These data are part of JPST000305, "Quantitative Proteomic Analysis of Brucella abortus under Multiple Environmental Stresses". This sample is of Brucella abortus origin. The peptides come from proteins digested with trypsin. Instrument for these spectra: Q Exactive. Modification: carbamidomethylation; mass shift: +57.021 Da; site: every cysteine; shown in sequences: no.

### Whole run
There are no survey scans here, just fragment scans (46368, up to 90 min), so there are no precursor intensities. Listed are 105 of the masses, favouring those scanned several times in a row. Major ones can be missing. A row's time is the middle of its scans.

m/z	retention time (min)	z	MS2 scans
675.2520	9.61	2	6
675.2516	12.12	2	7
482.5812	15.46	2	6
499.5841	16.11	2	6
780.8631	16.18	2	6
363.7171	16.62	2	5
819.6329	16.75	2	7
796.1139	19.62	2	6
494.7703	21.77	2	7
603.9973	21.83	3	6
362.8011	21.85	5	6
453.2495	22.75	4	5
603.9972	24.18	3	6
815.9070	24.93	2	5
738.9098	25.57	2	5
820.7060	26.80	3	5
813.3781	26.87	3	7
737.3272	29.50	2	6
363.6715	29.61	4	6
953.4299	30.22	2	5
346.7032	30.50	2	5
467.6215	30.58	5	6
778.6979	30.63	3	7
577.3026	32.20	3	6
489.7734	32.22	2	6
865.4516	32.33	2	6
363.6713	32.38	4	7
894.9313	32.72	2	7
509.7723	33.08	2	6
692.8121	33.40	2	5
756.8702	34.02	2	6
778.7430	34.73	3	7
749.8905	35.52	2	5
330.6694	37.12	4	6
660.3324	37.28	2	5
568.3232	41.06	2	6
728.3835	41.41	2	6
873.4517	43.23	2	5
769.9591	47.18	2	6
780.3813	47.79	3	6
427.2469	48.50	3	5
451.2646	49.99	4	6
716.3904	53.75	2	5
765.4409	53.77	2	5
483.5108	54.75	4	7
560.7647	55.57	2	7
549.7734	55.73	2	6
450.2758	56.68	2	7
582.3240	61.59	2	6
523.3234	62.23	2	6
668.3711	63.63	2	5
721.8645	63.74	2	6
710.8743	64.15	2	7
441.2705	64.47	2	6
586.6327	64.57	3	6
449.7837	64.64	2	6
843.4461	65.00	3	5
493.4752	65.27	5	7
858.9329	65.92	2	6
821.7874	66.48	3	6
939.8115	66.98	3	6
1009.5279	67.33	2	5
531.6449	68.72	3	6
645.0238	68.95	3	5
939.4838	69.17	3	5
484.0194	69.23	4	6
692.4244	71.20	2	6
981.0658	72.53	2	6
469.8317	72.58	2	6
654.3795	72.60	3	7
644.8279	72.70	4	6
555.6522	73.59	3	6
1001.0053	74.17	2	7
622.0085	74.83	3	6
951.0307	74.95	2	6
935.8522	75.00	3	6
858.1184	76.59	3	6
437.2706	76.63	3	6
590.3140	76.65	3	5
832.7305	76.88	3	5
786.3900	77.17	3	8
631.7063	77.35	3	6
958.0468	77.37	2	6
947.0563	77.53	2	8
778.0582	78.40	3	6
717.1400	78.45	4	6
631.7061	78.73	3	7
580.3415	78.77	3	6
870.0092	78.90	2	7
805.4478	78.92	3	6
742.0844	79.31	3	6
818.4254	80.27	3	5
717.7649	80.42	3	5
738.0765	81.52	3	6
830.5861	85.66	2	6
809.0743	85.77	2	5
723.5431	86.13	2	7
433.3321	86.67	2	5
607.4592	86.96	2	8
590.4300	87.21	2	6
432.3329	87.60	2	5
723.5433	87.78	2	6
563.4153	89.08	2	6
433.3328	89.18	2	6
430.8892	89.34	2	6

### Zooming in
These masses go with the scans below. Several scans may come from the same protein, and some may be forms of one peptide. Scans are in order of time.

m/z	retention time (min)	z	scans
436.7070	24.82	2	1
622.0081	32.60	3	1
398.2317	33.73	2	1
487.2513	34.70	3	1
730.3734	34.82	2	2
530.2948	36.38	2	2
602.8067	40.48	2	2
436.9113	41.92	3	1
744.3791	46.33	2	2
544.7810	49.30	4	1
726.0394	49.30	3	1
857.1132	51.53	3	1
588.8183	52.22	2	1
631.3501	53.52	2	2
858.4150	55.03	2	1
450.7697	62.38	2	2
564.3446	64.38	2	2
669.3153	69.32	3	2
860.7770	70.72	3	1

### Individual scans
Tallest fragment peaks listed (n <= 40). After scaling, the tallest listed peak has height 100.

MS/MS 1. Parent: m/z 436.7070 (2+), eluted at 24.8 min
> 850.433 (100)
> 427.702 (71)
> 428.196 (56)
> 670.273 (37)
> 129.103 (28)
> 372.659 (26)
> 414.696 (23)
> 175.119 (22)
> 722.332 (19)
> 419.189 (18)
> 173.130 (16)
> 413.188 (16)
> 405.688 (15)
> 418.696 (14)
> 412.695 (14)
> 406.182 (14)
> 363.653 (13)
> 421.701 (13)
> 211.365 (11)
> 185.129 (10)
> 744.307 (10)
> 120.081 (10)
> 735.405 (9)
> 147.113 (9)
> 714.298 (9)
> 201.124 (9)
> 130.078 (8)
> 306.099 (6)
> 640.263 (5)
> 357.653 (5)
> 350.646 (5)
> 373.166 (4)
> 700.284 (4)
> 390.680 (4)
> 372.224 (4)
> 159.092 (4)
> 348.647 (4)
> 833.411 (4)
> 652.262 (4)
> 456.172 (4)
Candidate sequences: not identified

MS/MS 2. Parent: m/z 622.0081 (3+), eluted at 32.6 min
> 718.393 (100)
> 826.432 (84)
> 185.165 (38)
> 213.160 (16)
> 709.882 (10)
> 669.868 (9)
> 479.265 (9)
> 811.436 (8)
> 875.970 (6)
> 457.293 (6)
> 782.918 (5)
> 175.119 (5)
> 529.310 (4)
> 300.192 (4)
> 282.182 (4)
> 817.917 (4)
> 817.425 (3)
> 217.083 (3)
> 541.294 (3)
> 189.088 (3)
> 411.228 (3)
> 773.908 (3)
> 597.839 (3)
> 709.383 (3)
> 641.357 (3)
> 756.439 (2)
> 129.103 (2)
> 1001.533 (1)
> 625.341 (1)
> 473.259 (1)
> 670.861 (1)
Candidate sequences:
#1 LVSEPGSINRPGQPGISR [almost certain, 99%]
Ions assigned:
> 718.393 (100) [y14++]
> 826.432 (84) [y16++]
> 185.165 (38) [a2+]
> 213.160 (16) [b2+]
> 709.882 (10) [y14-NH3++]
> 669.868 (9) [y13++]
> 479.265 (9) [unknown]
> 811.436 (8) [y8+]
> 875.970 (6) [y17++]
> 457.293 (6) [unknown]
> 782.918 (5) [y15++]
> 175.119 (5) [y1+]
> 529.310 (4) [y5+]
> 300.192 (4) [b3+]
> 282.182 (4) [b3-H2O+]
> 817.917 (4) [y16-NH3++]
> 817.425 (3) [y16-H2O++]
> 217.083 (3) [internal-SE]
> 541.294 (3) [y10++]
> 189.088 (3) [internal-SE-CO]
> 411.228 (3) [b4-H2O+]
> 773.908 (3) [y15-H2O++]
> 597.839 (3) [y11++]
> 709.383 (3) [y14-H2O++]
> 641.357 (3) [y12++]
> 756.439 (2) [unknown]
> 129.103 (2) [unknown]
> 1001.533 (1) [unknown]
> 625.341 (1) [internal-PGSINR]
> 473.259 (1) [unknown]
> 670.861 (1) [unknown]

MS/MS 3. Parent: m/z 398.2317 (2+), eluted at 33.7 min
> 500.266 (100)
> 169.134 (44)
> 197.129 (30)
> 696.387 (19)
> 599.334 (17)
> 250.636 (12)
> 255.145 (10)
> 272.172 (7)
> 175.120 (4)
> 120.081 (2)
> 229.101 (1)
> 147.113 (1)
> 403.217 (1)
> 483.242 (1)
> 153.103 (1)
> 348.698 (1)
Candidate sequences:
#1 VPVPMPR [almost certain, 99%]
Ions assigned:
> 500.266 (100) [y4+]
> 169.134 (44) [a2+]
> 197.129 (30) [b2+]
> 696.387 (19) [y6+]
> 599.334 (17) [y5+]
> 250.636 (12) [y4++]
> 255.145 (10) [y2-NH3+]
> 272.172 (7) [y2+]
> 175.120 (4) [y1+]
> 120.081 (2) [unknown]
> 229.101 (1) [internal-PM]
> 147.113 (1) [unknown]
> 403.217 (1) [y3+]
> 483.242 (1) [y4-NH3+]
> 153.103 (1) [unknown]
> 348.698 (1) [y6++]

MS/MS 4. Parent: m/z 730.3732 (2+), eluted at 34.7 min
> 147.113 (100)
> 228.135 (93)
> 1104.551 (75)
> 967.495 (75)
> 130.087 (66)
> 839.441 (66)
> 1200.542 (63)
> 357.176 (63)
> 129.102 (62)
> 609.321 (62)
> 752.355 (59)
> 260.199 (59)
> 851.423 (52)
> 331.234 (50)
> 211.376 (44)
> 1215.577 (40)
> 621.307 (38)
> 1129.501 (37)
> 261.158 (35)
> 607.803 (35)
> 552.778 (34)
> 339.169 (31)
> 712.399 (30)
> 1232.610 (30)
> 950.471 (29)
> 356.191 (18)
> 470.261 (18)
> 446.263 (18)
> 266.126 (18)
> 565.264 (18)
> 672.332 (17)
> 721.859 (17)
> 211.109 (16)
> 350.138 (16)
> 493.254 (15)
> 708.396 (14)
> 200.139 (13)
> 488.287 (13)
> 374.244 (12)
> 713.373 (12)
Candidate sequences:
#1 VQQHQMVYDALK [almost certain, 99%]
Ions assigned:
> 147.113 (100) [y1+]
> 228.135 (93) [b2+]
> 1104.551 (75) [y9+]
> 967.495 (75) [y8+]
> 130.087 (66) [y1-NH3+]
> 839.441 (66) [y7+]
> 1200.542 (63) [b10+]
> 357.176 (63) [unknown]
> 129.102 (62) [y1-H2O+]
> 609.321 (62) [y5+]
> 752.355 (59) [b6+]
> 260.199 (59) [y2+]
> 851.423 (52) [b7+]
> 331.234 (50) [y3+]
> 211.376 (44) [unknown]
> 1215.577 (40) [y10-NH3+]
> 621.307 (38) [b5+]
> 1129.501 (37) [b9+]
> 261.158 (35) [unknown]
> 607.803 (35) [y10-H2O++]
> 552.778 (34) [y9++]
> 339.169 (31) [b3-NH3+]
> 712.399 (30) [unknown]
> 1232.610 (30) [y10+]
> 950.471 (29) [y8-NH3+]
> 356.191 (18) [b3+]
> 470.261 (18) [unknown]
> 446.263 (18) [y4+]
> 266.126 (18) [internal-QH]
> 565.264 (18) [b9++]
> 672.332 (17) [y11-NH3++]
> 721.859 (17) [precursor-NH3++]
> 211.109 (16) [b2-NH3+]
> 350.138 (16) [internal-YDA]
> 493.254 (15) [b4+]
> 708.396 (14) [y6+]
> 200.139 (13) [a2+]
> 488.287 (13) [unknown]
> 374.244 (12) [unknown]
> 713.373 (12) [unknown]

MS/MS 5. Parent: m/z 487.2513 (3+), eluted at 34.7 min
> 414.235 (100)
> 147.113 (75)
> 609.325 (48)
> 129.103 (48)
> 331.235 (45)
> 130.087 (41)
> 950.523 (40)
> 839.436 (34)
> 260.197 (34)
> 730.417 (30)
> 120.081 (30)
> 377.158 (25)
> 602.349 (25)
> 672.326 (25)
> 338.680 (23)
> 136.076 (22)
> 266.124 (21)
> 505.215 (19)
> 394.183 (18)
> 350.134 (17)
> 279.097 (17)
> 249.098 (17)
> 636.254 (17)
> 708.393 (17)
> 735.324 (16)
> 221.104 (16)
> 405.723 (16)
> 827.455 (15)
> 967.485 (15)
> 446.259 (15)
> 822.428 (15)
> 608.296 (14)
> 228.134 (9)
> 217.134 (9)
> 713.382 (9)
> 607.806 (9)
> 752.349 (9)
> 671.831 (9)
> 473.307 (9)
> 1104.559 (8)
Same neutral mass as scan 4, in a different charge state and at about the same time. Recurring here: scan 4's y2+, y3+, y4+, y5+, y6+, y7+, y8+ and y9+.
Candidate sequences:
#1 VQQHQMVYDALK [almost certain, 99%]
Ions assigned:
> 414.235 (100) [unknown]
> 147.113 (75) [y1+]
> 609.325 (48) [y5+]
> 129.103 (48) [y1-H2O+]
> 331.235 (45) [y3+]
> 130.087 (41) [y1-NH3+]
> 950.523 (40) [unknown]
> 839.436 (34) [y7+]
> 260.197 (34) [y2+]
> 730.417 (30) [unknown]
> 120.081 (30) [unknown]
> 377.158 (25) [unknown]
> 602.349 (25) [unknown]
> 672.326 (25) [y11-NH3++]
> 338.680 (23) [unknown]
> 136.076 (22) [immonium Y]
> 266.124 (21) [internal-QH]
> 505.215 (19) [unknown]
> 394.183 (18) [internal-QQH]
> 350.134 (17) [internal-YDA]
> 279.097 (17) [internal-YD]
> 249.098 (17) [unknown]
> 636.254 (17) [unknown]
> 708.393 (17) [y6+]
> 735.324 (16) [b6-NH3+]
> 221.104 (16) [unknown]
> 405.723 (16) [unknown]
> 827.455 (15) [unknown]
> 967.485 (15) [y8+]
> 446.259 (15) [y4+]
> 822.428 (15) [unknown]
> 608.296 (14) [y10-NH3++]
> 228.134 (9) [b2+]
> 217.134 (9) [unknown]
> 713.382 (9) [unknown]
> 607.806 (9) [y10-H2O++]
> 752.349 (9) [b6+]
> 671.831 (9) [y11-H2O++]
> 473.307 (9) [unknown]
> 1104.559 (8) [y9+]

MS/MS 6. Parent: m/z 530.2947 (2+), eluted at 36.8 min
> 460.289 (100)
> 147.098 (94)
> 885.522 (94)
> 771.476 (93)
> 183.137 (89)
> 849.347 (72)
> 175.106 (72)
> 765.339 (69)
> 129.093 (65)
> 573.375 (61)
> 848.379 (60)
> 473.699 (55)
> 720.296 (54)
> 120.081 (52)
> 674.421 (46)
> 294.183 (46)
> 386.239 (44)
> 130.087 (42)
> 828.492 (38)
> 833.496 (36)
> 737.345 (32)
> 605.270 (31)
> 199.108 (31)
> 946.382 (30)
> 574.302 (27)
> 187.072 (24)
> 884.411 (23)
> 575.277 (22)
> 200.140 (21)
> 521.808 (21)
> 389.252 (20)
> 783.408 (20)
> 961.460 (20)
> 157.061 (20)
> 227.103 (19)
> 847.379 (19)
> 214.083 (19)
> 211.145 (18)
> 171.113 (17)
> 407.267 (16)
Candidate sequences:
#1 SSGGPTLATLR [almost certain, 99%]
Ions assigned:
> 460.289 (100) [y4+]
> 147.098 (94) [unknown]
> 885.522 (94) [y9+]
> 771.476 (93) [y7+]
> 183.137 (89) [unknown]
> 849.347 (72) [unknown]
> 175.106 (72) [unknown]
> 765.339 (69) [unknown]
> 129.093 (65) [unknown]
> 573.375 (61) [y5+]
> 848.379 (60) [unknown]
> 473.699 (55) [unknown]
> 720.296 (54) [unknown]
> 120.081 (52) [unknown]
> 674.421 (46) [y6+]
> 294.183 (46) [unknown]
> 386.239 (44) [y7++]
> 130.087 (42) [unknown]
> 828.492 (38) [y8+]
> 833.496 (36) [unknown]
> 737.345 (32) [unknown]
> 605.270 (31) [unknown]
> 199.108 (31) [unknown]
> 946.382 (30) [unknown]
> 574.302 (27) [unknown]
> 187.072 (24) [unknown]
> 884.411 (23) [unknown]
> 575.277 (22) [unknown]
> 200.140 (21) [unknown]
> 521.808 (21) [unknown]
> 389.252 (20) [y3+]
> 783.408 (20) [unknown]
> 961.460 (20) [unknown]
> 157.061 (20) [b2-H2O+]
> 227.103 (19) [unknown]
> 847.379 (19) [unknown]
> 214.083 (19) [b3-H2O+]
> 211.145 (18) [unknown]
> 171.113 (17) [unknown]
> 407.267 (16) [unknown]

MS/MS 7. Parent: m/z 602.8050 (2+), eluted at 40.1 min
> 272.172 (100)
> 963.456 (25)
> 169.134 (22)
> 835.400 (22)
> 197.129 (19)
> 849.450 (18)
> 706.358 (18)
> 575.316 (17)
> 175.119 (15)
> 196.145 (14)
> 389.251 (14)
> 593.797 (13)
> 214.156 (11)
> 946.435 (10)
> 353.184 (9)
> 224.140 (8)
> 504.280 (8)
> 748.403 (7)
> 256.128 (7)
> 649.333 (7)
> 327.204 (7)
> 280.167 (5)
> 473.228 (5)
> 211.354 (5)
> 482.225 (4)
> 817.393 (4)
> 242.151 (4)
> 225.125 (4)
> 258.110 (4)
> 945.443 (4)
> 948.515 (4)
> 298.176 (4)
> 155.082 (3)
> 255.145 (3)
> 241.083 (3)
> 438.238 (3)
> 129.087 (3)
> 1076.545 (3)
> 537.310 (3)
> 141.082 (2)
Candidate sequences:
#1 QLQEMADTLR [almost certain, 99%]
Ions assigned:
> 272.172 (100) [unknown]
> 963.456 (25) [y8+]
> 169.134 (22) [unknown]
> 835.400 (22) [y7+]
> 197.129 (19) [unknown]
> 849.450 (18) [unknown]
> 706.358 (18) [y6+]
> 575.316 (17) [y5+]
> 175.119 (15) [y1+]
> 196.145 (14) [unknown]
> 389.251 (14) [y3+]
> 593.797 (13) [precursor-H2O++]
> 214.156 (11) [a2+]
> 946.435 (10) [y8-NH3+]
> 353.184 (9) [b3-NH3+]
> 224.140 (8) [b2-H2O+]
> 504.280 (8) [y4+]
> 748.403 (7) [unknown]
> 256.128 (7) [unknown]
> 649.333 (7) [unknown]
> 327.204 (7) [unknown]
> 280.167 (5) [unknown]
> 473.228 (5) [y8-H2O++]
> 211.354 (5) [unknown]
> 482.225 (4) [unknown]
> 817.393 (4) [y7-H2O+]
> 242.151 (4) [b2+]
> 225.125 (4) [b2-NH3+]
> 258.110 (4) [internal-QE]
> 945.443 (4) [y8-H2O+]
> 948.515 (4) [unknown]
> 298.176 (4) [unknown]
> 155.082 (3) [unknown]
> 255.145 (3) [unknown]
> 241.083 (3) [unknown]
> 438.238 (3) [unknown]
> 129.087 (3) [unknown]
> 1076.545 (3) [y9+]
> 537.310 (3) [unknown]
> 141.082 (2) [unknown]
Probable second peptide in the scan: TGPVTVVYDPR/2 at m/z 602.32, with b3+ 256.128, y2+ 272.172, y5+ 649.333, y6+ 748.403, y7+ 849.450, y8+ 948.515

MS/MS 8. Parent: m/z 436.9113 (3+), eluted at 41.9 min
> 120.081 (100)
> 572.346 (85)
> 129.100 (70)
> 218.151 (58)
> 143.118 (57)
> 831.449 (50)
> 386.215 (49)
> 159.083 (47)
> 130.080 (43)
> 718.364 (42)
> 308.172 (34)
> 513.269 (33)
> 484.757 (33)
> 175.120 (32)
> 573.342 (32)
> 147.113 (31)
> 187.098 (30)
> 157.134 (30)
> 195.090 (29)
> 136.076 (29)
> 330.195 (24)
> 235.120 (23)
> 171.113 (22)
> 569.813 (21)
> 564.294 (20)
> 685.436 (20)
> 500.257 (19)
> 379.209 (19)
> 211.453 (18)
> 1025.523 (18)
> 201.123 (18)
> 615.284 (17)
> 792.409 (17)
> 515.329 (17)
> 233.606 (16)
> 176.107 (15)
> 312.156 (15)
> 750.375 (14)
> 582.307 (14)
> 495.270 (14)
Candidate sequences:
#1 VALGHIEELEAK [almost certain, 99%]
Ions assigned:
> 120.081 (100) [unknown]
> 572.346 (85) [unknown]
> 129.100 (70) [unknown]
> 218.151 (58) [y2+]
> 143.118 (57) [a2+]
> 831.449 (50) [y7+]
> 386.215 (49) [unknown]
> 159.083 (47) [unknown]
> 130.080 (43) [unknown]
> 718.364 (42) [y6+]
> 308.172 (34) [internal-LGH]
> 513.269 (33) [y9++]
> 484.757 (33) [y8++]
> 175.120 (32) [unknown]
> 573.342 (32) [unknown]
> 147.113 (31) [y1+]
> 187.098 (30) [unknown]
> 157.134 (30) [unknown]
> 195.090 (29) [unknown]
> 136.076 (29) [unknown]
> 330.195 (24) [unknown]
> 235.120 (23) [unknown]
> 171.113 (22) [b2+]
> 569.813 (21) [y10++]
> 564.294 (20) [unknown]
> 685.436 (20) [unknown]
> 500.257 (19) [unknown]
> 379.209 (19) [internal-ALGH]
> 211.453 (18) [unknown]
> 1025.523 (18) [y9+]
> 201.123 (18) [y2-NH3+]
> 615.284 (17) [unknown]
> 792.409 (17) [unknown]
> 515.329 (17) [unknown]
> 233.606 (16) [unknown]
> 176.107 (15) [unknown]
> 312.156 (15) [unknown]
> 750.375 (14) [unknown]
> 582.307 (14) [unknown]
> 495.270 (14) [unknown]

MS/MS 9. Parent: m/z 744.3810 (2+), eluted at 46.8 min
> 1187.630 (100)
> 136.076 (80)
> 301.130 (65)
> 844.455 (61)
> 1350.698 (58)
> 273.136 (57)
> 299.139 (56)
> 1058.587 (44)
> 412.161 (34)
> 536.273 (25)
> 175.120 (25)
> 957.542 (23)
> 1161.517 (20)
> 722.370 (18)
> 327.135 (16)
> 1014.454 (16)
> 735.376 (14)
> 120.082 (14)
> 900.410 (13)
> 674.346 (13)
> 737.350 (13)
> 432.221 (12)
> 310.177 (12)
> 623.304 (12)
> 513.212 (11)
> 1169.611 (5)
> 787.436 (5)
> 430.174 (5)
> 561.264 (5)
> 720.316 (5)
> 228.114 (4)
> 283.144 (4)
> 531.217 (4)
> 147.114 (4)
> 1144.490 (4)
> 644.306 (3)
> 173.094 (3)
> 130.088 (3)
Candidate sequences:
#1 HYETIGLIEAADR [almost certain, 99%]
Ions assigned:
> 1187.630 (100) [y11+]
> 136.076 (80) [immonium Y]
> 301.130 (65) [b2+]
> 844.455 (61) [y8+]
> 1350.698 (58) [y12+]
> 273.136 (57) [a2+]
> 299.139 (56) [unknown]
> 1058.587 (44) [y10+]
> 412.161 (34) [b3-H2O+]
> 536.273 (25) [unknown]
> 175.120 (25) [y1+]
> 957.542 (23) [y9+]
> 1161.517 (20) [unknown]
> 722.370 (18) [unknown]
> 327.135 (16) [unknown]
> 1014.454 (16) [unknown]
> 735.376 (14) [precursor-H2O++]
> 120.082 (14) [unknown]
> 900.410 (13) [unknown]
> 674.346 (13) [y6+]
> 737.350 (13) [unknown]
> 432.221 (12) [y4+]
> 310.177 (12) [unknown]
> 623.304 (12) [unknown]
> 513.212 (11) [b4-H2O+]
> 1169.611 (5) [y11-H2O+]
> 787.436 (5) [y7+]
> 430.174 (5) [b3+]
> 561.264 (5) [y5+]
> 720.316 (5) [unknown]
> 228.114 (4) [unknown]
> 283.144 (4) [unknown]
> 531.217 (4) [b4+]
> 147.114 (4) [unknown]
> 1144.490 (4) [unknown]
> 644.306 (3) [b5+]
> 173.094 (3) [unknown]
> 130.088 (3) [unknown]
Probable second peptide in the scan: YYFNYNSPEYK/2 at m/z 744.33, with y1+ 147.114, y2+ 310.177, b2+ 327.135, y4+ 536.273, y5+ 623.304, y6+ 737.350, y7+ 900.410, y8+ 1014.454, y9+ 1161.517

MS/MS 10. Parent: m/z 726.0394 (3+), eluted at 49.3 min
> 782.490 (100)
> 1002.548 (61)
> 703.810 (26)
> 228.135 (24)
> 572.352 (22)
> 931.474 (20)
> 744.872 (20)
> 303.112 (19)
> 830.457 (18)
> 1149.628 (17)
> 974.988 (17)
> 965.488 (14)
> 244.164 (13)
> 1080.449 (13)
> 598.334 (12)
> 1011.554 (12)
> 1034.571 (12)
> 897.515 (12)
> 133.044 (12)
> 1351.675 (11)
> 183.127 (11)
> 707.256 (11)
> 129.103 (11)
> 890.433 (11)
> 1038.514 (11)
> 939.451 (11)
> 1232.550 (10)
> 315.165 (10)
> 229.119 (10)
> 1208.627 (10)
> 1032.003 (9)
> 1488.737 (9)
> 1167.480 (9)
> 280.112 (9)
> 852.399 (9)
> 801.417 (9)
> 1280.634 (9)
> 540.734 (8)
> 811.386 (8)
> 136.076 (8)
Candidate sequences:
#1 INSPYIHAMDHDPIAVQVR [almost certain, 99%]
Ions assigned:
> 782.490 (100) [y7+]
> 1002.548 (61) [unknown]
> 703.810 (26) [unknown]
> 228.135 (24) [b2+]
> 572.352 (22) [y5+]
> 931.474 (20) [y16++]
> 744.872 (20) [y13++]
> 303.112 (19) [unknown]
> 830.457 (18) [unknown]
> 1149.628 (17) [unknown]
> 974.988 (17) [y17++]
> 965.488 (14) [unknown]
> 244.164 (13) [unknown]
> 1080.449 (13) [unknown]
> 598.334 (12) [unknown]
> 1011.554 (12) [unknown]
> 1034.571 (12) [y9+]
> 897.515 (12) [y8+]
> 133.044 (12) [unknown]
> 1351.675 (11) [y12+]
> 183.127 (11) [unknown]
> 707.256 (11) [unknown]
> 129.103 (11) [unknown]
> 890.433 (11) [unknown]
> 1038.514 (11) [unknown]
> 939.451 (11) [unknown]
> 1232.550 (10) [unknown]
> 315.165 (10) [b3+]
> 229.119 (10) [unknown]
> 1208.627 (10) [unknown]
> 1032.003 (9) [y18++]
> 1488.737 (9) [y13+]
> 1167.480 (9) [unknown]
> 280.112 (9) [unknown]
> 852.399 (9) [unknown]
> 801.417 (9) [y14++]
> 1280.634 (9) [y11+]
> 540.734 (8) [unknown]
> 811.386 (8) [unknown]
> 136.076 (8) [immonium Y]

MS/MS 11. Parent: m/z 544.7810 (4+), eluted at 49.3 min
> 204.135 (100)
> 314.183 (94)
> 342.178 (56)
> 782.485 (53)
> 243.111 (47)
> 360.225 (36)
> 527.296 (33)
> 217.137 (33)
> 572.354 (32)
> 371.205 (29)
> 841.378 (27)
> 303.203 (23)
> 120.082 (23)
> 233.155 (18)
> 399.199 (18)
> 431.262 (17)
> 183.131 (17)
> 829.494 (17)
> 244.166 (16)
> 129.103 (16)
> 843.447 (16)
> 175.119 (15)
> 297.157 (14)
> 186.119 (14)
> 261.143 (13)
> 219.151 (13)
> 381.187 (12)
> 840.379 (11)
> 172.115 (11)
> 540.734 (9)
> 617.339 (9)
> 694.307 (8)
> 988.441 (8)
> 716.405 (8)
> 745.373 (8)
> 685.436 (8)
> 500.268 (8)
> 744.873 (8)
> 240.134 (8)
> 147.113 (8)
The same neutral mass as scan 10, at another charge and at about the same time. Recurring here: scan 10's y5+, y7+ and y13++.
Candidate sequences:
#1 INSPYIHAMDHDPIAVQVR [highly likely, 90%]
Ions assigned:
> 204.135 (100) [unknown]
> 314.183 (94) [unknown]
> 342.178 (56) [unknown]
> 782.485 (53) [y7+]
> 243.111 (47) [unknown]
> 360.225 (36) [unknown]
> 527.296 (33) [unknown]
> 217.137 (33) [unknown]
> 572.354 (32) [y5+]
> 371.205 (29) [unknown]
> 841.378 (27) [unknown]
> 303.203 (23) [unknown]
> 120.082 (23) [unknown]
> 233.155 (18) [unknown]
> 399.199 (18) [unknown]
> 431.262 (17) [unknown]
> 183.131 (17) [unknown]
> 829.494 (17) [unknown]
> 244.166 (16) [unknown]
> 129.103 (16) [unknown]
> 843.447 (16) [unknown]
> 175.119 (15) [y1+]
> 297.157 (14) [b3-H2O+]
> 186.119 (14) [unknown]
> 261.143 (13) [unknown]
> 219.151 (13) [unknown]
> 381.187 (12) [unknown]
> 840.379 (11) [unknown]
> 172.115 (11) [unknown]
> 540.734 (9) [unknown]
> 617.339 (9) [unknown]
> 694.307 (8) [unknown]
> 988.441 (8) [unknown]
> 716.405 (8) [unknown]
> 745.373 (8) [y13++ iso1]
> 685.436 (8) [y6+]
> 500.268 (8) [unknown]
> 744.873 (8) [y13++]
> 240.134 (8) [unknown]
> 147.113 (8) [unknown]

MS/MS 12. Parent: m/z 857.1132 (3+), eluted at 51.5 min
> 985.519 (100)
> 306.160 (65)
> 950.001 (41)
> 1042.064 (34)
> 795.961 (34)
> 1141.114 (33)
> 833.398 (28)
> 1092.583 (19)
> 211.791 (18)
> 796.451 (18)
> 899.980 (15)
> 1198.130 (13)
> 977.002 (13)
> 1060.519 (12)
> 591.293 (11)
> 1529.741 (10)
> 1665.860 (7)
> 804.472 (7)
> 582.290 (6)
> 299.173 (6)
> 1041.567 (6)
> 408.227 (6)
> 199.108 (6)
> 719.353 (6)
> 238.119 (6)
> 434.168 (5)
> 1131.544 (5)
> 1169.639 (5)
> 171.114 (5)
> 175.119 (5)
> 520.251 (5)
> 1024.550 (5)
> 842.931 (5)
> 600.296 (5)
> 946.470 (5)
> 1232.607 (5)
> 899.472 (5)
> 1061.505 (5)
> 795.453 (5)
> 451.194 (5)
Candidate sequences:
#1 SSGGPTLATLRPAQTANLNQAVDMR [almost certain, 99%]
Ions assigned:
> 985.519 (100) [y18++]
> 306.160 (65) [y2+]
> 950.001 (41) [y17++]
> 1042.064 (34) [y19++]
> 795.961 (34) [unknown]
> 1141.114 (33) [y21++]
> 833.398 (28) [y7+]
> 1092.583 (19) [y20++]
> 211.791 (18) [unknown]
> 796.451 (18) [unknown]
> 899.980 (15) [unknown]
> 1198.130 (13) [y23++]
> 977.002 (13) [y18-NH3++]
> 1060.519 (12) [y9+]
> 591.293 (11) [y5+]
> 1529.741 (10) [unknown]
> 1665.860 (7) [unknown]
> 804.472 (7) [unknown]
> 582.290 (6) [b7-H2O+]
> 299.173 (6) [internal-ANL]
> 1041.567 (6) [b11+]
> 408.227 (6) [unknown]
> 199.108 (6) [internal-PT]
> 719.353 (6) [y6+]
> 238.119 (6) [unknown]
> 434.168 (5) [unknown]
> 1131.544 (5) [y10+]
> 1169.639 (5) [unknown]
> 171.114 (5) [internal-AV]
> 175.119 (5) [y1+]
> 520.251 (5) [y4+]
> 1024.550 (5) [b11-NH3+]
> 842.931 (5) [y15++]
> 600.296 (5) [b7+]
> 946.470 (5) [y8+]
> 1232.607 (5) [y11+]
> 899.472 (5) [y16++]
> 1061.505 (5) [unknown]
> 795.453 (5) [unknown]
> 451.194 (5) [unknown]

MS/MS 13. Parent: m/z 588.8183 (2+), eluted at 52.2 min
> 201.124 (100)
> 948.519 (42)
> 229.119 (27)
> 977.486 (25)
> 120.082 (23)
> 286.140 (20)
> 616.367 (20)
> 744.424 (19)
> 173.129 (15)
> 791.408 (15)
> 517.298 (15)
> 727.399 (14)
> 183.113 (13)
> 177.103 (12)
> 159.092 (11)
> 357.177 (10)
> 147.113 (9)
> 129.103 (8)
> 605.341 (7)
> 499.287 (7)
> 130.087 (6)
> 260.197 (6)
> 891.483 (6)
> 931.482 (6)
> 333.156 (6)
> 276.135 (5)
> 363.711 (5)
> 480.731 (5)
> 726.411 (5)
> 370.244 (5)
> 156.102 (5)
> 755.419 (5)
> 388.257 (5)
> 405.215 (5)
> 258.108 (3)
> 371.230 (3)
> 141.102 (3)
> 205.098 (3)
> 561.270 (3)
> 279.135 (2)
Candidate sequences:
#1 DLGFQVEQIK [almost certain, 99%]
Ions assigned:
> 201.124 (100) [a2+]
> 948.519 (42) [y8+]
> 229.119 (27) [b2+]
> 977.486 (25) [unknown]
> 120.082 (23) [immonium F]
> 286.140 (20) [b3+]
> 616.367 (20) [y5+]
> 744.424 (19) [y6+]
> 173.129 (15) [unknown]
> 791.408 (15) [unknown]
> 517.298 (15) [y4+]
> 727.399 (14) [y6-NH3+]
> 183.113 (13) [unknown]
> 177.103 (12) [internal-GF-CO]
> 159.092 (11) [unknown]
> 357.177 (10) [internal-QVE]
> 147.113 (9) [y1+]
> 129.103 (8) [y1-H2O+]
> 605.341 (7) [unknown]
> 499.287 (7) [y4-H2O+]
> 130.087 (6) [y1-NH3+]
> 260.197 (6) [y2+]
> 891.483 (6) [y7+]
> 931.482 (6) [y8-NH3+]
> 333.156 (6) [internal-GFQ]
> 276.135 (5) [internal-FQ]
> 363.711 (5) [y6-H2O++]
> 480.731 (5) [unknown]
> 726.411 (5) [y6-H2O+]
> 370.244 (5) [y3-H2O+]
> 156.102 (5) [unknown]
> 755.419 (5) [unknown]
> 388.257 (5) [y3+]
> 405.215 (5) [unknown]
> 258.108 (3) [internal-EQ]
> 371.230 (3) [y3-NH3+]
> 141.102 (3) [unknown]
> 205.098 (3) [internal-GF]
> 561.270 (3) [b5+]
> 279.135 (2) [unknown]

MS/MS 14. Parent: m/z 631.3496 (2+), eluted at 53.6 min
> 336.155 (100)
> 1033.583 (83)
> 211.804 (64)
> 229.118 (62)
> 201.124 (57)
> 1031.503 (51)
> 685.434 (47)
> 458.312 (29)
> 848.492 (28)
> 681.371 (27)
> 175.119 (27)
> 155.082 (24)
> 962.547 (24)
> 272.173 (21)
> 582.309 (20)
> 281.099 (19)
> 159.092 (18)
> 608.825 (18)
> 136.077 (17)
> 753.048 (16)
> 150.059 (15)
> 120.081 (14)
Candidate sequences:
#1 VEANYNILLGR [almost certain, 99%]
Ions assigned:
> 336.155 (100) [unknown]
> 1033.583 (83) [y9+]
> 211.804 (64) [unknown]
> 229.118 (62) [b2+]
> 201.124 (57) [a2+]
> 1031.503 (51) [unknown]
> 685.434 (47) [y6+]
> 458.312 (29) [y4+]
> 848.492 (28) [y7+]
> 681.371 (27) [unknown]
> 175.119 (27) [y1+]
> 155.082 (24) [unknown]
> 962.547 (24) [y8+]
> 272.173 (21) [unknown]
> 582.309 (20) [unknown]
> 281.099 (19) [unknown]
> 159.092 (18) [unknown]
> 608.825 (18) [unknown]
> 136.077 (17) [immonium Y]
> 753.048 (16) [unknown]
> 150.059 (15) [unknown]
> 120.081 (14) [unknown]

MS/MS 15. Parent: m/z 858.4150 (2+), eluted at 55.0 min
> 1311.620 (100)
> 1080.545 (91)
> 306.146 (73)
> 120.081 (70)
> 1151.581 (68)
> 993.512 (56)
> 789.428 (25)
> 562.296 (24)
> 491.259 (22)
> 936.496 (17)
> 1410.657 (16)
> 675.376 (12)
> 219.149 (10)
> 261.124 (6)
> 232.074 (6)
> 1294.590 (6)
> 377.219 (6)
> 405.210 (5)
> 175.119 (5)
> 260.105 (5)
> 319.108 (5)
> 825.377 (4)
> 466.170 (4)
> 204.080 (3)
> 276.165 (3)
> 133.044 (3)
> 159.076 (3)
Candidate sequences:
#1 TGFVCASGFNLAGSATR [almost certain, 99%]
Ions assigned:
> 1311.620 (100) [y13+]
> 1080.545 (91) [y11+]
> 306.146 (73) [b3+]
> 120.081 (70) [immonium F]
> 1151.581 (68) [y12+]
> 993.512 (56) [y10+]
> 789.428 (25) [y8+]
> 562.296 (24) [y6+]
> 491.259 (22) [y5+]
> 936.496 (17) [y9+]
> 1410.657 (16) [y14+]
> 675.376 (12) [y7+]
> 219.149 (10) [unknown]
> 261.124 (6) [unknown]
> 232.074 (6) [internal-CA]
> 1294.590 (6) [y13-NH3+]
> 377.219 (6) [a4+]
> 405.210 (5) [b4+]
> 175.119 (5) [y1+]
> 260.105 (5) [internal-VC]
> 319.108 (5) [internal-CAS]
> 825.377 (4) [unknown]
> 466.170 (4) [unknown]
> 204.080 (3) [internal-CA-CO]
> 276.165 (3) [y2+]
> 133.044 (3) [immonium C(cam)]
> 159.076 (3) [b2+]

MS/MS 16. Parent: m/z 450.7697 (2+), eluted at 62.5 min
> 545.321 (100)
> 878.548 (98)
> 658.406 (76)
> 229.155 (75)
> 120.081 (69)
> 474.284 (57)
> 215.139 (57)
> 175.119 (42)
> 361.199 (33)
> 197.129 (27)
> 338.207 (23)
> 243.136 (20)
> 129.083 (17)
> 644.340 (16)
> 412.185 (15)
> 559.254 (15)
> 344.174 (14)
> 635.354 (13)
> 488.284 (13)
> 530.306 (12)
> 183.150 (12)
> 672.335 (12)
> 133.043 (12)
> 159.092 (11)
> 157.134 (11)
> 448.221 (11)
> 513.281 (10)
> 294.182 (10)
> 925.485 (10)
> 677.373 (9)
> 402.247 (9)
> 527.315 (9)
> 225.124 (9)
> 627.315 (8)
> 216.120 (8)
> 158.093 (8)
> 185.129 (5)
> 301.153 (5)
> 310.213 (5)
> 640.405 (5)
Candidate sequences:
#1 ELLALWR [almost certain, 99%]
Ions assigned:
> 545.321 (100) [y4+]
> 878.548 (98) [unknown]
> 658.406 (76) [y5+]
> 229.155 (75) [unknown]
> 120.081 (69) [unknown]
> 474.284 (57) [y3+]
> 215.139 (57) [a2+]
> 175.119 (42) [y1+]
> 361.199 (33) [y2+]
> 197.129 (27) [unknown]
> 338.207 (23) [b3-H2O+]
> 243.136 (20) [b2+]
> 129.083 (17) [unknown]
> 644.340 (16) [unknown]
> 412.185 (15) [unknown]
> 559.254 (15) [unknown]
> 344.174 (14) [y2-NH3+]
> 635.354 (13) [unknown]
> 488.284 (13) [unknown]
> 530.306 (12) [unknown]
> 183.150 (12) [unknown]
> 672.335 (12) [unknown]
> 133.043 (12) [unknown]
> 159.092 (11) [immonium W]
> 157.134 (11) [internal-LA-CO]
> 448.221 (11) [unknown]
> 513.281 (10) [unknown]
> 294.182 (10) [unknown]
> 925.485 (10) [unknown]
> 677.373 (9) [unknown]
> 402.247 (9) [unknown]
> 527.315 (9) [unknown]
> 225.124 (9) [b2-H2O+]
> 627.315 (8) [unknown]
> 216.120 (8) [unknown]
> 158.093 (8) [y1-NH3+]
> 185.129 (5) [internal-LA]
> 301.153 (5) [unknown]
> 310.213 (5) [unknown]
> 640.405 (5) [unknown]

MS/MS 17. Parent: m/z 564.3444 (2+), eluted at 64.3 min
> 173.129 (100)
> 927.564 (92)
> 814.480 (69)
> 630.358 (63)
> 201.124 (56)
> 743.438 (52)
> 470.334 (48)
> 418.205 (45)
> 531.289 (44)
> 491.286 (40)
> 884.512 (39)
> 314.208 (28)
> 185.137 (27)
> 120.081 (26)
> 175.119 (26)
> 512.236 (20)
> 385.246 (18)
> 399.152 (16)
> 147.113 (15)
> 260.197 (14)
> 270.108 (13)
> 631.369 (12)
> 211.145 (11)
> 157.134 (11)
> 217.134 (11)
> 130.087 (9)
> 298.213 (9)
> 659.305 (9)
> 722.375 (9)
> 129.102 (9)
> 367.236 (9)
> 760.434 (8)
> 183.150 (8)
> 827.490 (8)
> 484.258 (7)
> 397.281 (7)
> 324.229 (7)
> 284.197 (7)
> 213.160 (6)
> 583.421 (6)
Candidate sequences:
#1 TVLAIVLGADR [almost certain, 99%]
Ions assigned:
> 173.129 (100) [a2+]
> 927.564 (92) [y9+]
> 814.480 (69) [y8+]
> 630.358 (63) [y6+]
> 201.124 (56) [b2+]
> 743.438 (52) [y7+]
> 470.334 (48) [unknown]
> 418.205 (45) [y4+]
> 531.289 (44) [y5+]
> 491.286 (40) [unknown]
> 884.512 (39) [unknown]
> 314.208 (28) [b3+]
> 185.137 (27) [unknown]
> 120.081 (26) [unknown]
> 175.119 (26) [y1+]
> 512.236 (20) [unknown]
> 385.246 (18) [b4+]
> 399.152 (16) [unknown]
> 147.113 (15) [unknown]
> 260.197 (14) [unknown]
> 270.108 (13) [unknown]
> 631.369 (12) [unknown]
> 211.145 (11) [unknown]
> 157.134 (11) [unknown]
> 217.134 (11) [unknown]
> 130.087 (9) [unknown]
> 298.213 (9) [internal-LAI]
> 659.305 (9) [unknown]
> 722.375 (9) [unknown]
> 129.102 (9) [unknown]
> 367.236 (9) [b4-H2O+]
> 760.434 (8) [unknown]
> 183.150 (8) [unknown]
> 827.490 (8) [unknown]
> 484.258 (7) [unknown]
> 397.281 (7) [internal-VLAI]
> 324.229 (7) [unknown]
> 284.197 (7) [internal-VLA]
> 213.160 (6) [internal-VL]
> 583.421 (6) [unknown]

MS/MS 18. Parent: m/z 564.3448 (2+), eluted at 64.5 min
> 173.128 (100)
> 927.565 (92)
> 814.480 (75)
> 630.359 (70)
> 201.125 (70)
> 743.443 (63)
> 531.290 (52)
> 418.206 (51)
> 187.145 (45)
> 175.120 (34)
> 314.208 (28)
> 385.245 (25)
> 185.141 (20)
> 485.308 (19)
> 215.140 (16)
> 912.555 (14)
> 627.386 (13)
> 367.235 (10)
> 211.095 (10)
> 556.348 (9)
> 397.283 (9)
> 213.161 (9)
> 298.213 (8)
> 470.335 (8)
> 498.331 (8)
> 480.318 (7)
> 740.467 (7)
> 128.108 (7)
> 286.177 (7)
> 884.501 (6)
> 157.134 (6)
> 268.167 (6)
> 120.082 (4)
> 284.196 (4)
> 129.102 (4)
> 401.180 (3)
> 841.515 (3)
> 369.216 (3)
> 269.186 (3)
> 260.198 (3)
The same precursor as scan 17 and at about the same time. Recurring here: that scan's b4+, y1+, y4+, y5+, y6+, y7+, y8+ and y9+.
Candidate sequences:
#1 TVLAIVLGADR [almost certain, 99%]
Ions assigned:
> 173.128 (100) [a2+]
> 927.565 (92) [y9+]
> 814.480 (75) [y8+]
> 630.359 (70) [y6+]
> 201.125 (70) [b2+]
> 743.443 (63) [y7+]
> 531.290 (52) [y5+]
> 418.206 (51) [y4+]
> 187.145 (45) [unknown]
> 175.120 (34) [y1+]
> 314.208 (28) [b3+]
> 385.245 (25) [b4+]
> 185.141 (20) [unknown]
> 485.308 (19) [unknown]
> 215.140 (16) [unknown]
> 912.555 (14) [unknown]
> 627.386 (13) [unknown]
> 367.235 (10) [b4-H2O+]
> 211.095 (10) [unknown]
> 556.348 (9) [unknown]
> 397.283 (9) [internal-VLAI]
> 213.161 (9) [internal-VL]
> 298.213 (8) [internal-LAI]
> 470.335 (8) [a5+]
> 498.331 (8) [b5+]
> 480.318 (7) [b5-H2O+]
> 740.467 (7) [unknown]
> 128.108 (7) [unknown]
> 286.177 (7) [unknown]
> 884.501 (6) [unknown]
> 157.134 (6) [unknown]
> 268.167 (6) [unknown]
> 120.082 (4) [unknown]
> 284.196 (4) [internal-VLA]
> 129.102 (4) [unknown]
> 401.180 (3) [y4-NH3+]
> 841.515 (3) [unknown]
> 369.216 (3) [unknown]
> 269.186 (3) [unknown]
> 260.198 (3) [unknown]

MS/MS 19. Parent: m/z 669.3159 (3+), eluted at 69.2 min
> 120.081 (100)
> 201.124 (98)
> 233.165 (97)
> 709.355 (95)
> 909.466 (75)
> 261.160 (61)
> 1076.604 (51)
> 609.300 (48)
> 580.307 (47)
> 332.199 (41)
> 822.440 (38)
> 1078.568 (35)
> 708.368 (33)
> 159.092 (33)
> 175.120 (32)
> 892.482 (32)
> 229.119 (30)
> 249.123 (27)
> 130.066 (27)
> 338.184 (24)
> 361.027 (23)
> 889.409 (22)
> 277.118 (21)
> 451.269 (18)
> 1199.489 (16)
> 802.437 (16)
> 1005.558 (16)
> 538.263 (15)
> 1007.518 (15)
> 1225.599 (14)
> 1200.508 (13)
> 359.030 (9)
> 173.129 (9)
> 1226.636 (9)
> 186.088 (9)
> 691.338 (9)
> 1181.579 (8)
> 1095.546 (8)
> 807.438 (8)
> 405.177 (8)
Candidate sequences:
#1 DLAGDGDHFAAEVVAESFR [almost certain, 99%]
Ions assigned:
> 120.081 (100) [immonium F]
> 201.124 (98) [a2+]
> 233.165 (97) [unknown]
> 709.355 (95) [unknown]
> 909.466 (75) [unknown]
> 261.160 (61) [unknown]
> 1076.604 (51) [unknown]
> 609.300 (48) [y5+]
> 580.307 (47) [unknown]
> 332.199 (41) [unknown]
> 822.440 (38) [unknown]
> 1078.568 (35) [y10+]
> 708.368 (33) [y6+]
> 159.092 (33) [unknown]
> 175.120 (32) [y1+]
> 892.482 (32) [unknown]
> 229.119 (30) [b2+]
> 249.123 (27) [unknown]
> 130.066 (27) [unknown]
> 338.184 (24) [unknown]
> 361.027 (23) [unknown]
> 889.409 (22) [y17++]
> 277.118 (21) [unknown]
> 451.269 (18) [unknown]
> 1199.489 (16) [b12+]
> 802.437 (16) [unknown]
> 1005.558 (16) [unknown]
> 538.263 (15) [y4+]
> 1007.518 (15) [y9+]
> 1225.599 (14) [unknown]
> 1200.508 (13) [unknown]
> 359.030 (9) [unknown]
> 173.129 (9) [unknown]
> 1226.636 (9) [unknown]
> 186.088 (9) [unknown]
> 691.338 (9) [y6-NH3+]
> 1181.579 (8) [unknown]
> 1095.546 (8) [unknown]
> 807.438 (8) [y7+]
> 405.177 (8) [unknown]
Probable second peptide in the scan: FEQSFWSGQSLEELYR/3 at m/z 669.31, with b2+ 277.118, y2+ 338.184, b3+ 405.177, y3+ 451.269, y4+ 580.307, y5+ 709.355, y6+ 822.440, y7+ 909.466, y10+ 1181.579

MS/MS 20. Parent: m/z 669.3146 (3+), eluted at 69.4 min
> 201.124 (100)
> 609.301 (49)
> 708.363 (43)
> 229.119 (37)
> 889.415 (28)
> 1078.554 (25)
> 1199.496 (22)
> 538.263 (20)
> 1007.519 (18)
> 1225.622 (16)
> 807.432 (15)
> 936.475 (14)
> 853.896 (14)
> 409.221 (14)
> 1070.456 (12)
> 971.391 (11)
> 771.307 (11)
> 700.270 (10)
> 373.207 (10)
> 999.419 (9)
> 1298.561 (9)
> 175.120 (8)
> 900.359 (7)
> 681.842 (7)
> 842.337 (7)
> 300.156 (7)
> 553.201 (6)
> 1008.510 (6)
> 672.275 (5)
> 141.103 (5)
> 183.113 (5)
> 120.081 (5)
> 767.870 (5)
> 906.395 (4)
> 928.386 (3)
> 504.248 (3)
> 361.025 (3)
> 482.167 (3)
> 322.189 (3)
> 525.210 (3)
The same precursor as scan 19 and at about the same time. Shared peaks include that scan's y1+, y4+, y5+, y6+, y7+, y9+, y10+ and y17++.
Candidate sequences:
#1 DLAGDGDHFAAEVVAESFR [almost certain, 99%]
Ions assigned:
> 201.124 (100) [a2+]
> 609.301 (49) [y5+]
> 708.363 (43) [y6+]
> 229.119 (37) [b2+]
> 889.415 (28) [y17++]
> 1078.554 (25) [y10+]
> 1199.496 (22) [b12+]
> 538.263 (20) [y4+]
> 1007.519 (18) [y9+]
> 1225.622 (16) [y11+]
> 807.432 (15) [y7+]
> 936.475 (14) [y8+]
> 853.896 (14) [y16++]
> 409.221 (14) [y3+]
> 1070.456 (12) [b11+]
> 971.391 (11) [unknown]
> 771.307 (11) [unknown]
> 700.270 (10) [unknown]
> 373.207 (10) [unknown]
> 999.419 (9) [b10+]
> 1298.561 (9) [b13+]
> 175.120 (8) [y1+]
> 900.359 (7) [unknown]
> 681.842 (7) [y12++]
> 842.337 (7) [unknown]
> 300.156 (7) [b3+]
> 553.201 (6) [unknown]
> 1008.510 (6) [unknown]
> 672.275 (5) [unknown]
> 141.103 (5) [unknown]
> 183.113 (5) [unknown]
> 120.081 (5) [immonium F]
> 767.870 (5) [y14++]
> 906.395 (4) [unknown]
> 928.386 (3) [b9+]
> 504.248 (3) [unknown]
> 361.025 (3) [unknown]
> 482.167 (3) [unknown]
> 322.189 (3) [y2+]
> 525.210 (3) [unknown]

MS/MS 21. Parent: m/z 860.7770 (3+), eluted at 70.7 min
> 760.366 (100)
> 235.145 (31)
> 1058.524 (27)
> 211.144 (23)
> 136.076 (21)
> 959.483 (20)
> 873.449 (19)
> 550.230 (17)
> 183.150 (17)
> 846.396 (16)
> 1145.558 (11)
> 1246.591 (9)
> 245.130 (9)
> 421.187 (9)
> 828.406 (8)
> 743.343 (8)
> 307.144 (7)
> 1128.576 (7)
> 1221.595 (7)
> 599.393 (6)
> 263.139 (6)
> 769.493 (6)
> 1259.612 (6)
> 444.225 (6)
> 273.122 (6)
Candidate sequences: no confident match

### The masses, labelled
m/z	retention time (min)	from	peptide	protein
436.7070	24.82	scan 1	unknown	-
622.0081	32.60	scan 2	LVSEPGSINRPGQPGISR	D-alanyl-D-alanine carboxypeptidase (Q57AM1)
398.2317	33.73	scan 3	VPVPMPR	D-alanyl-D-alanine carboxypeptidase (Q57AM1)
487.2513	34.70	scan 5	VQQHQMVYDALK	BolA-related protein (Q57DR9)
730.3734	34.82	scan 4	VQQHQMVYDALK	BolA-related protein (Q57DR9)
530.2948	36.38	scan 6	SSGGPTLATLR	D-alanyl-D-alanine carboxypeptidase (Q57AM1)
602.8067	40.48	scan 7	QLQEMADTLR	Transcriptional regulator, MerR family (Q57FF9)
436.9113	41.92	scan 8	VALGHIEELEAK	Transcriptional regulator, MerR family (Q57FF9)
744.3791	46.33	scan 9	HYETIGLIEAADR	Transcriptional regulator, MerR family (Q57FF9)
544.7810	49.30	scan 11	INSPYIHAMDHDPIAVQVR	D-alanyl-D-alanine carboxypeptidase (Q57AM1)
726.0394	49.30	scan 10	INSPYIHAMDHDPIAVQVR	D-alanyl-D-alanine carboxypeptidase (Q57AM1)
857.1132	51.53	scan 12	SSGGPTLATLRPAQTANLNQAVDMR	D-alanyl-D-alanine carboxypeptidase (Q57AM1)
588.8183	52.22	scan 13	DLGFQVEQIK	Transcriptional regulator, MerR family (Q57FF9)
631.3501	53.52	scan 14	VEANYNILLGR	D-alanyl-D-alanine carboxypeptidase (Q57AM1)
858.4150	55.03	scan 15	TGFVCASGFNLAGSATR	D-alanyl-D-alanine carboxypeptidase (Q57AM1)
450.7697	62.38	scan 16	ELLALWR	Transcriptional regulator, MerR family (Q57FF9)
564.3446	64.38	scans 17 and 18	TVLAIVLGADR	D-alanyl-D-alanine carboxypeptidase (Q57AM1)
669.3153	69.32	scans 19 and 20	DLAGDGDHFAAEVVAESFR	BolA-related protein (Q57DR9)
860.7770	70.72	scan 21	unknown	-

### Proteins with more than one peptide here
- Scans 2, 3, 6, 10, 11, 12, 14, 15, 17 and 18: 8 peptides of D-alanyl-D-alanine carboxypeptidase (BruAb1_2011, Q57AM1). These scans cover residues 198-208, 217-233, 237-247, 267-291 and 315-358 of its 371 residues.
- Scans 4, 5, 19 and 20: 2 peptides of BolA-related protein (BruAb1_0849, Q57DR9). These scans cover residues 25-43 and 48-59 of its 77 residues.
- Scans 7, 8, 9, 13 and 16: 5 peptides of Transcriptional regulator, MerR family (BruAb1_0216, Q57FF9). These scans cover residues 19-31, 55-71, 83-94 and 97-106 of its 149 residues.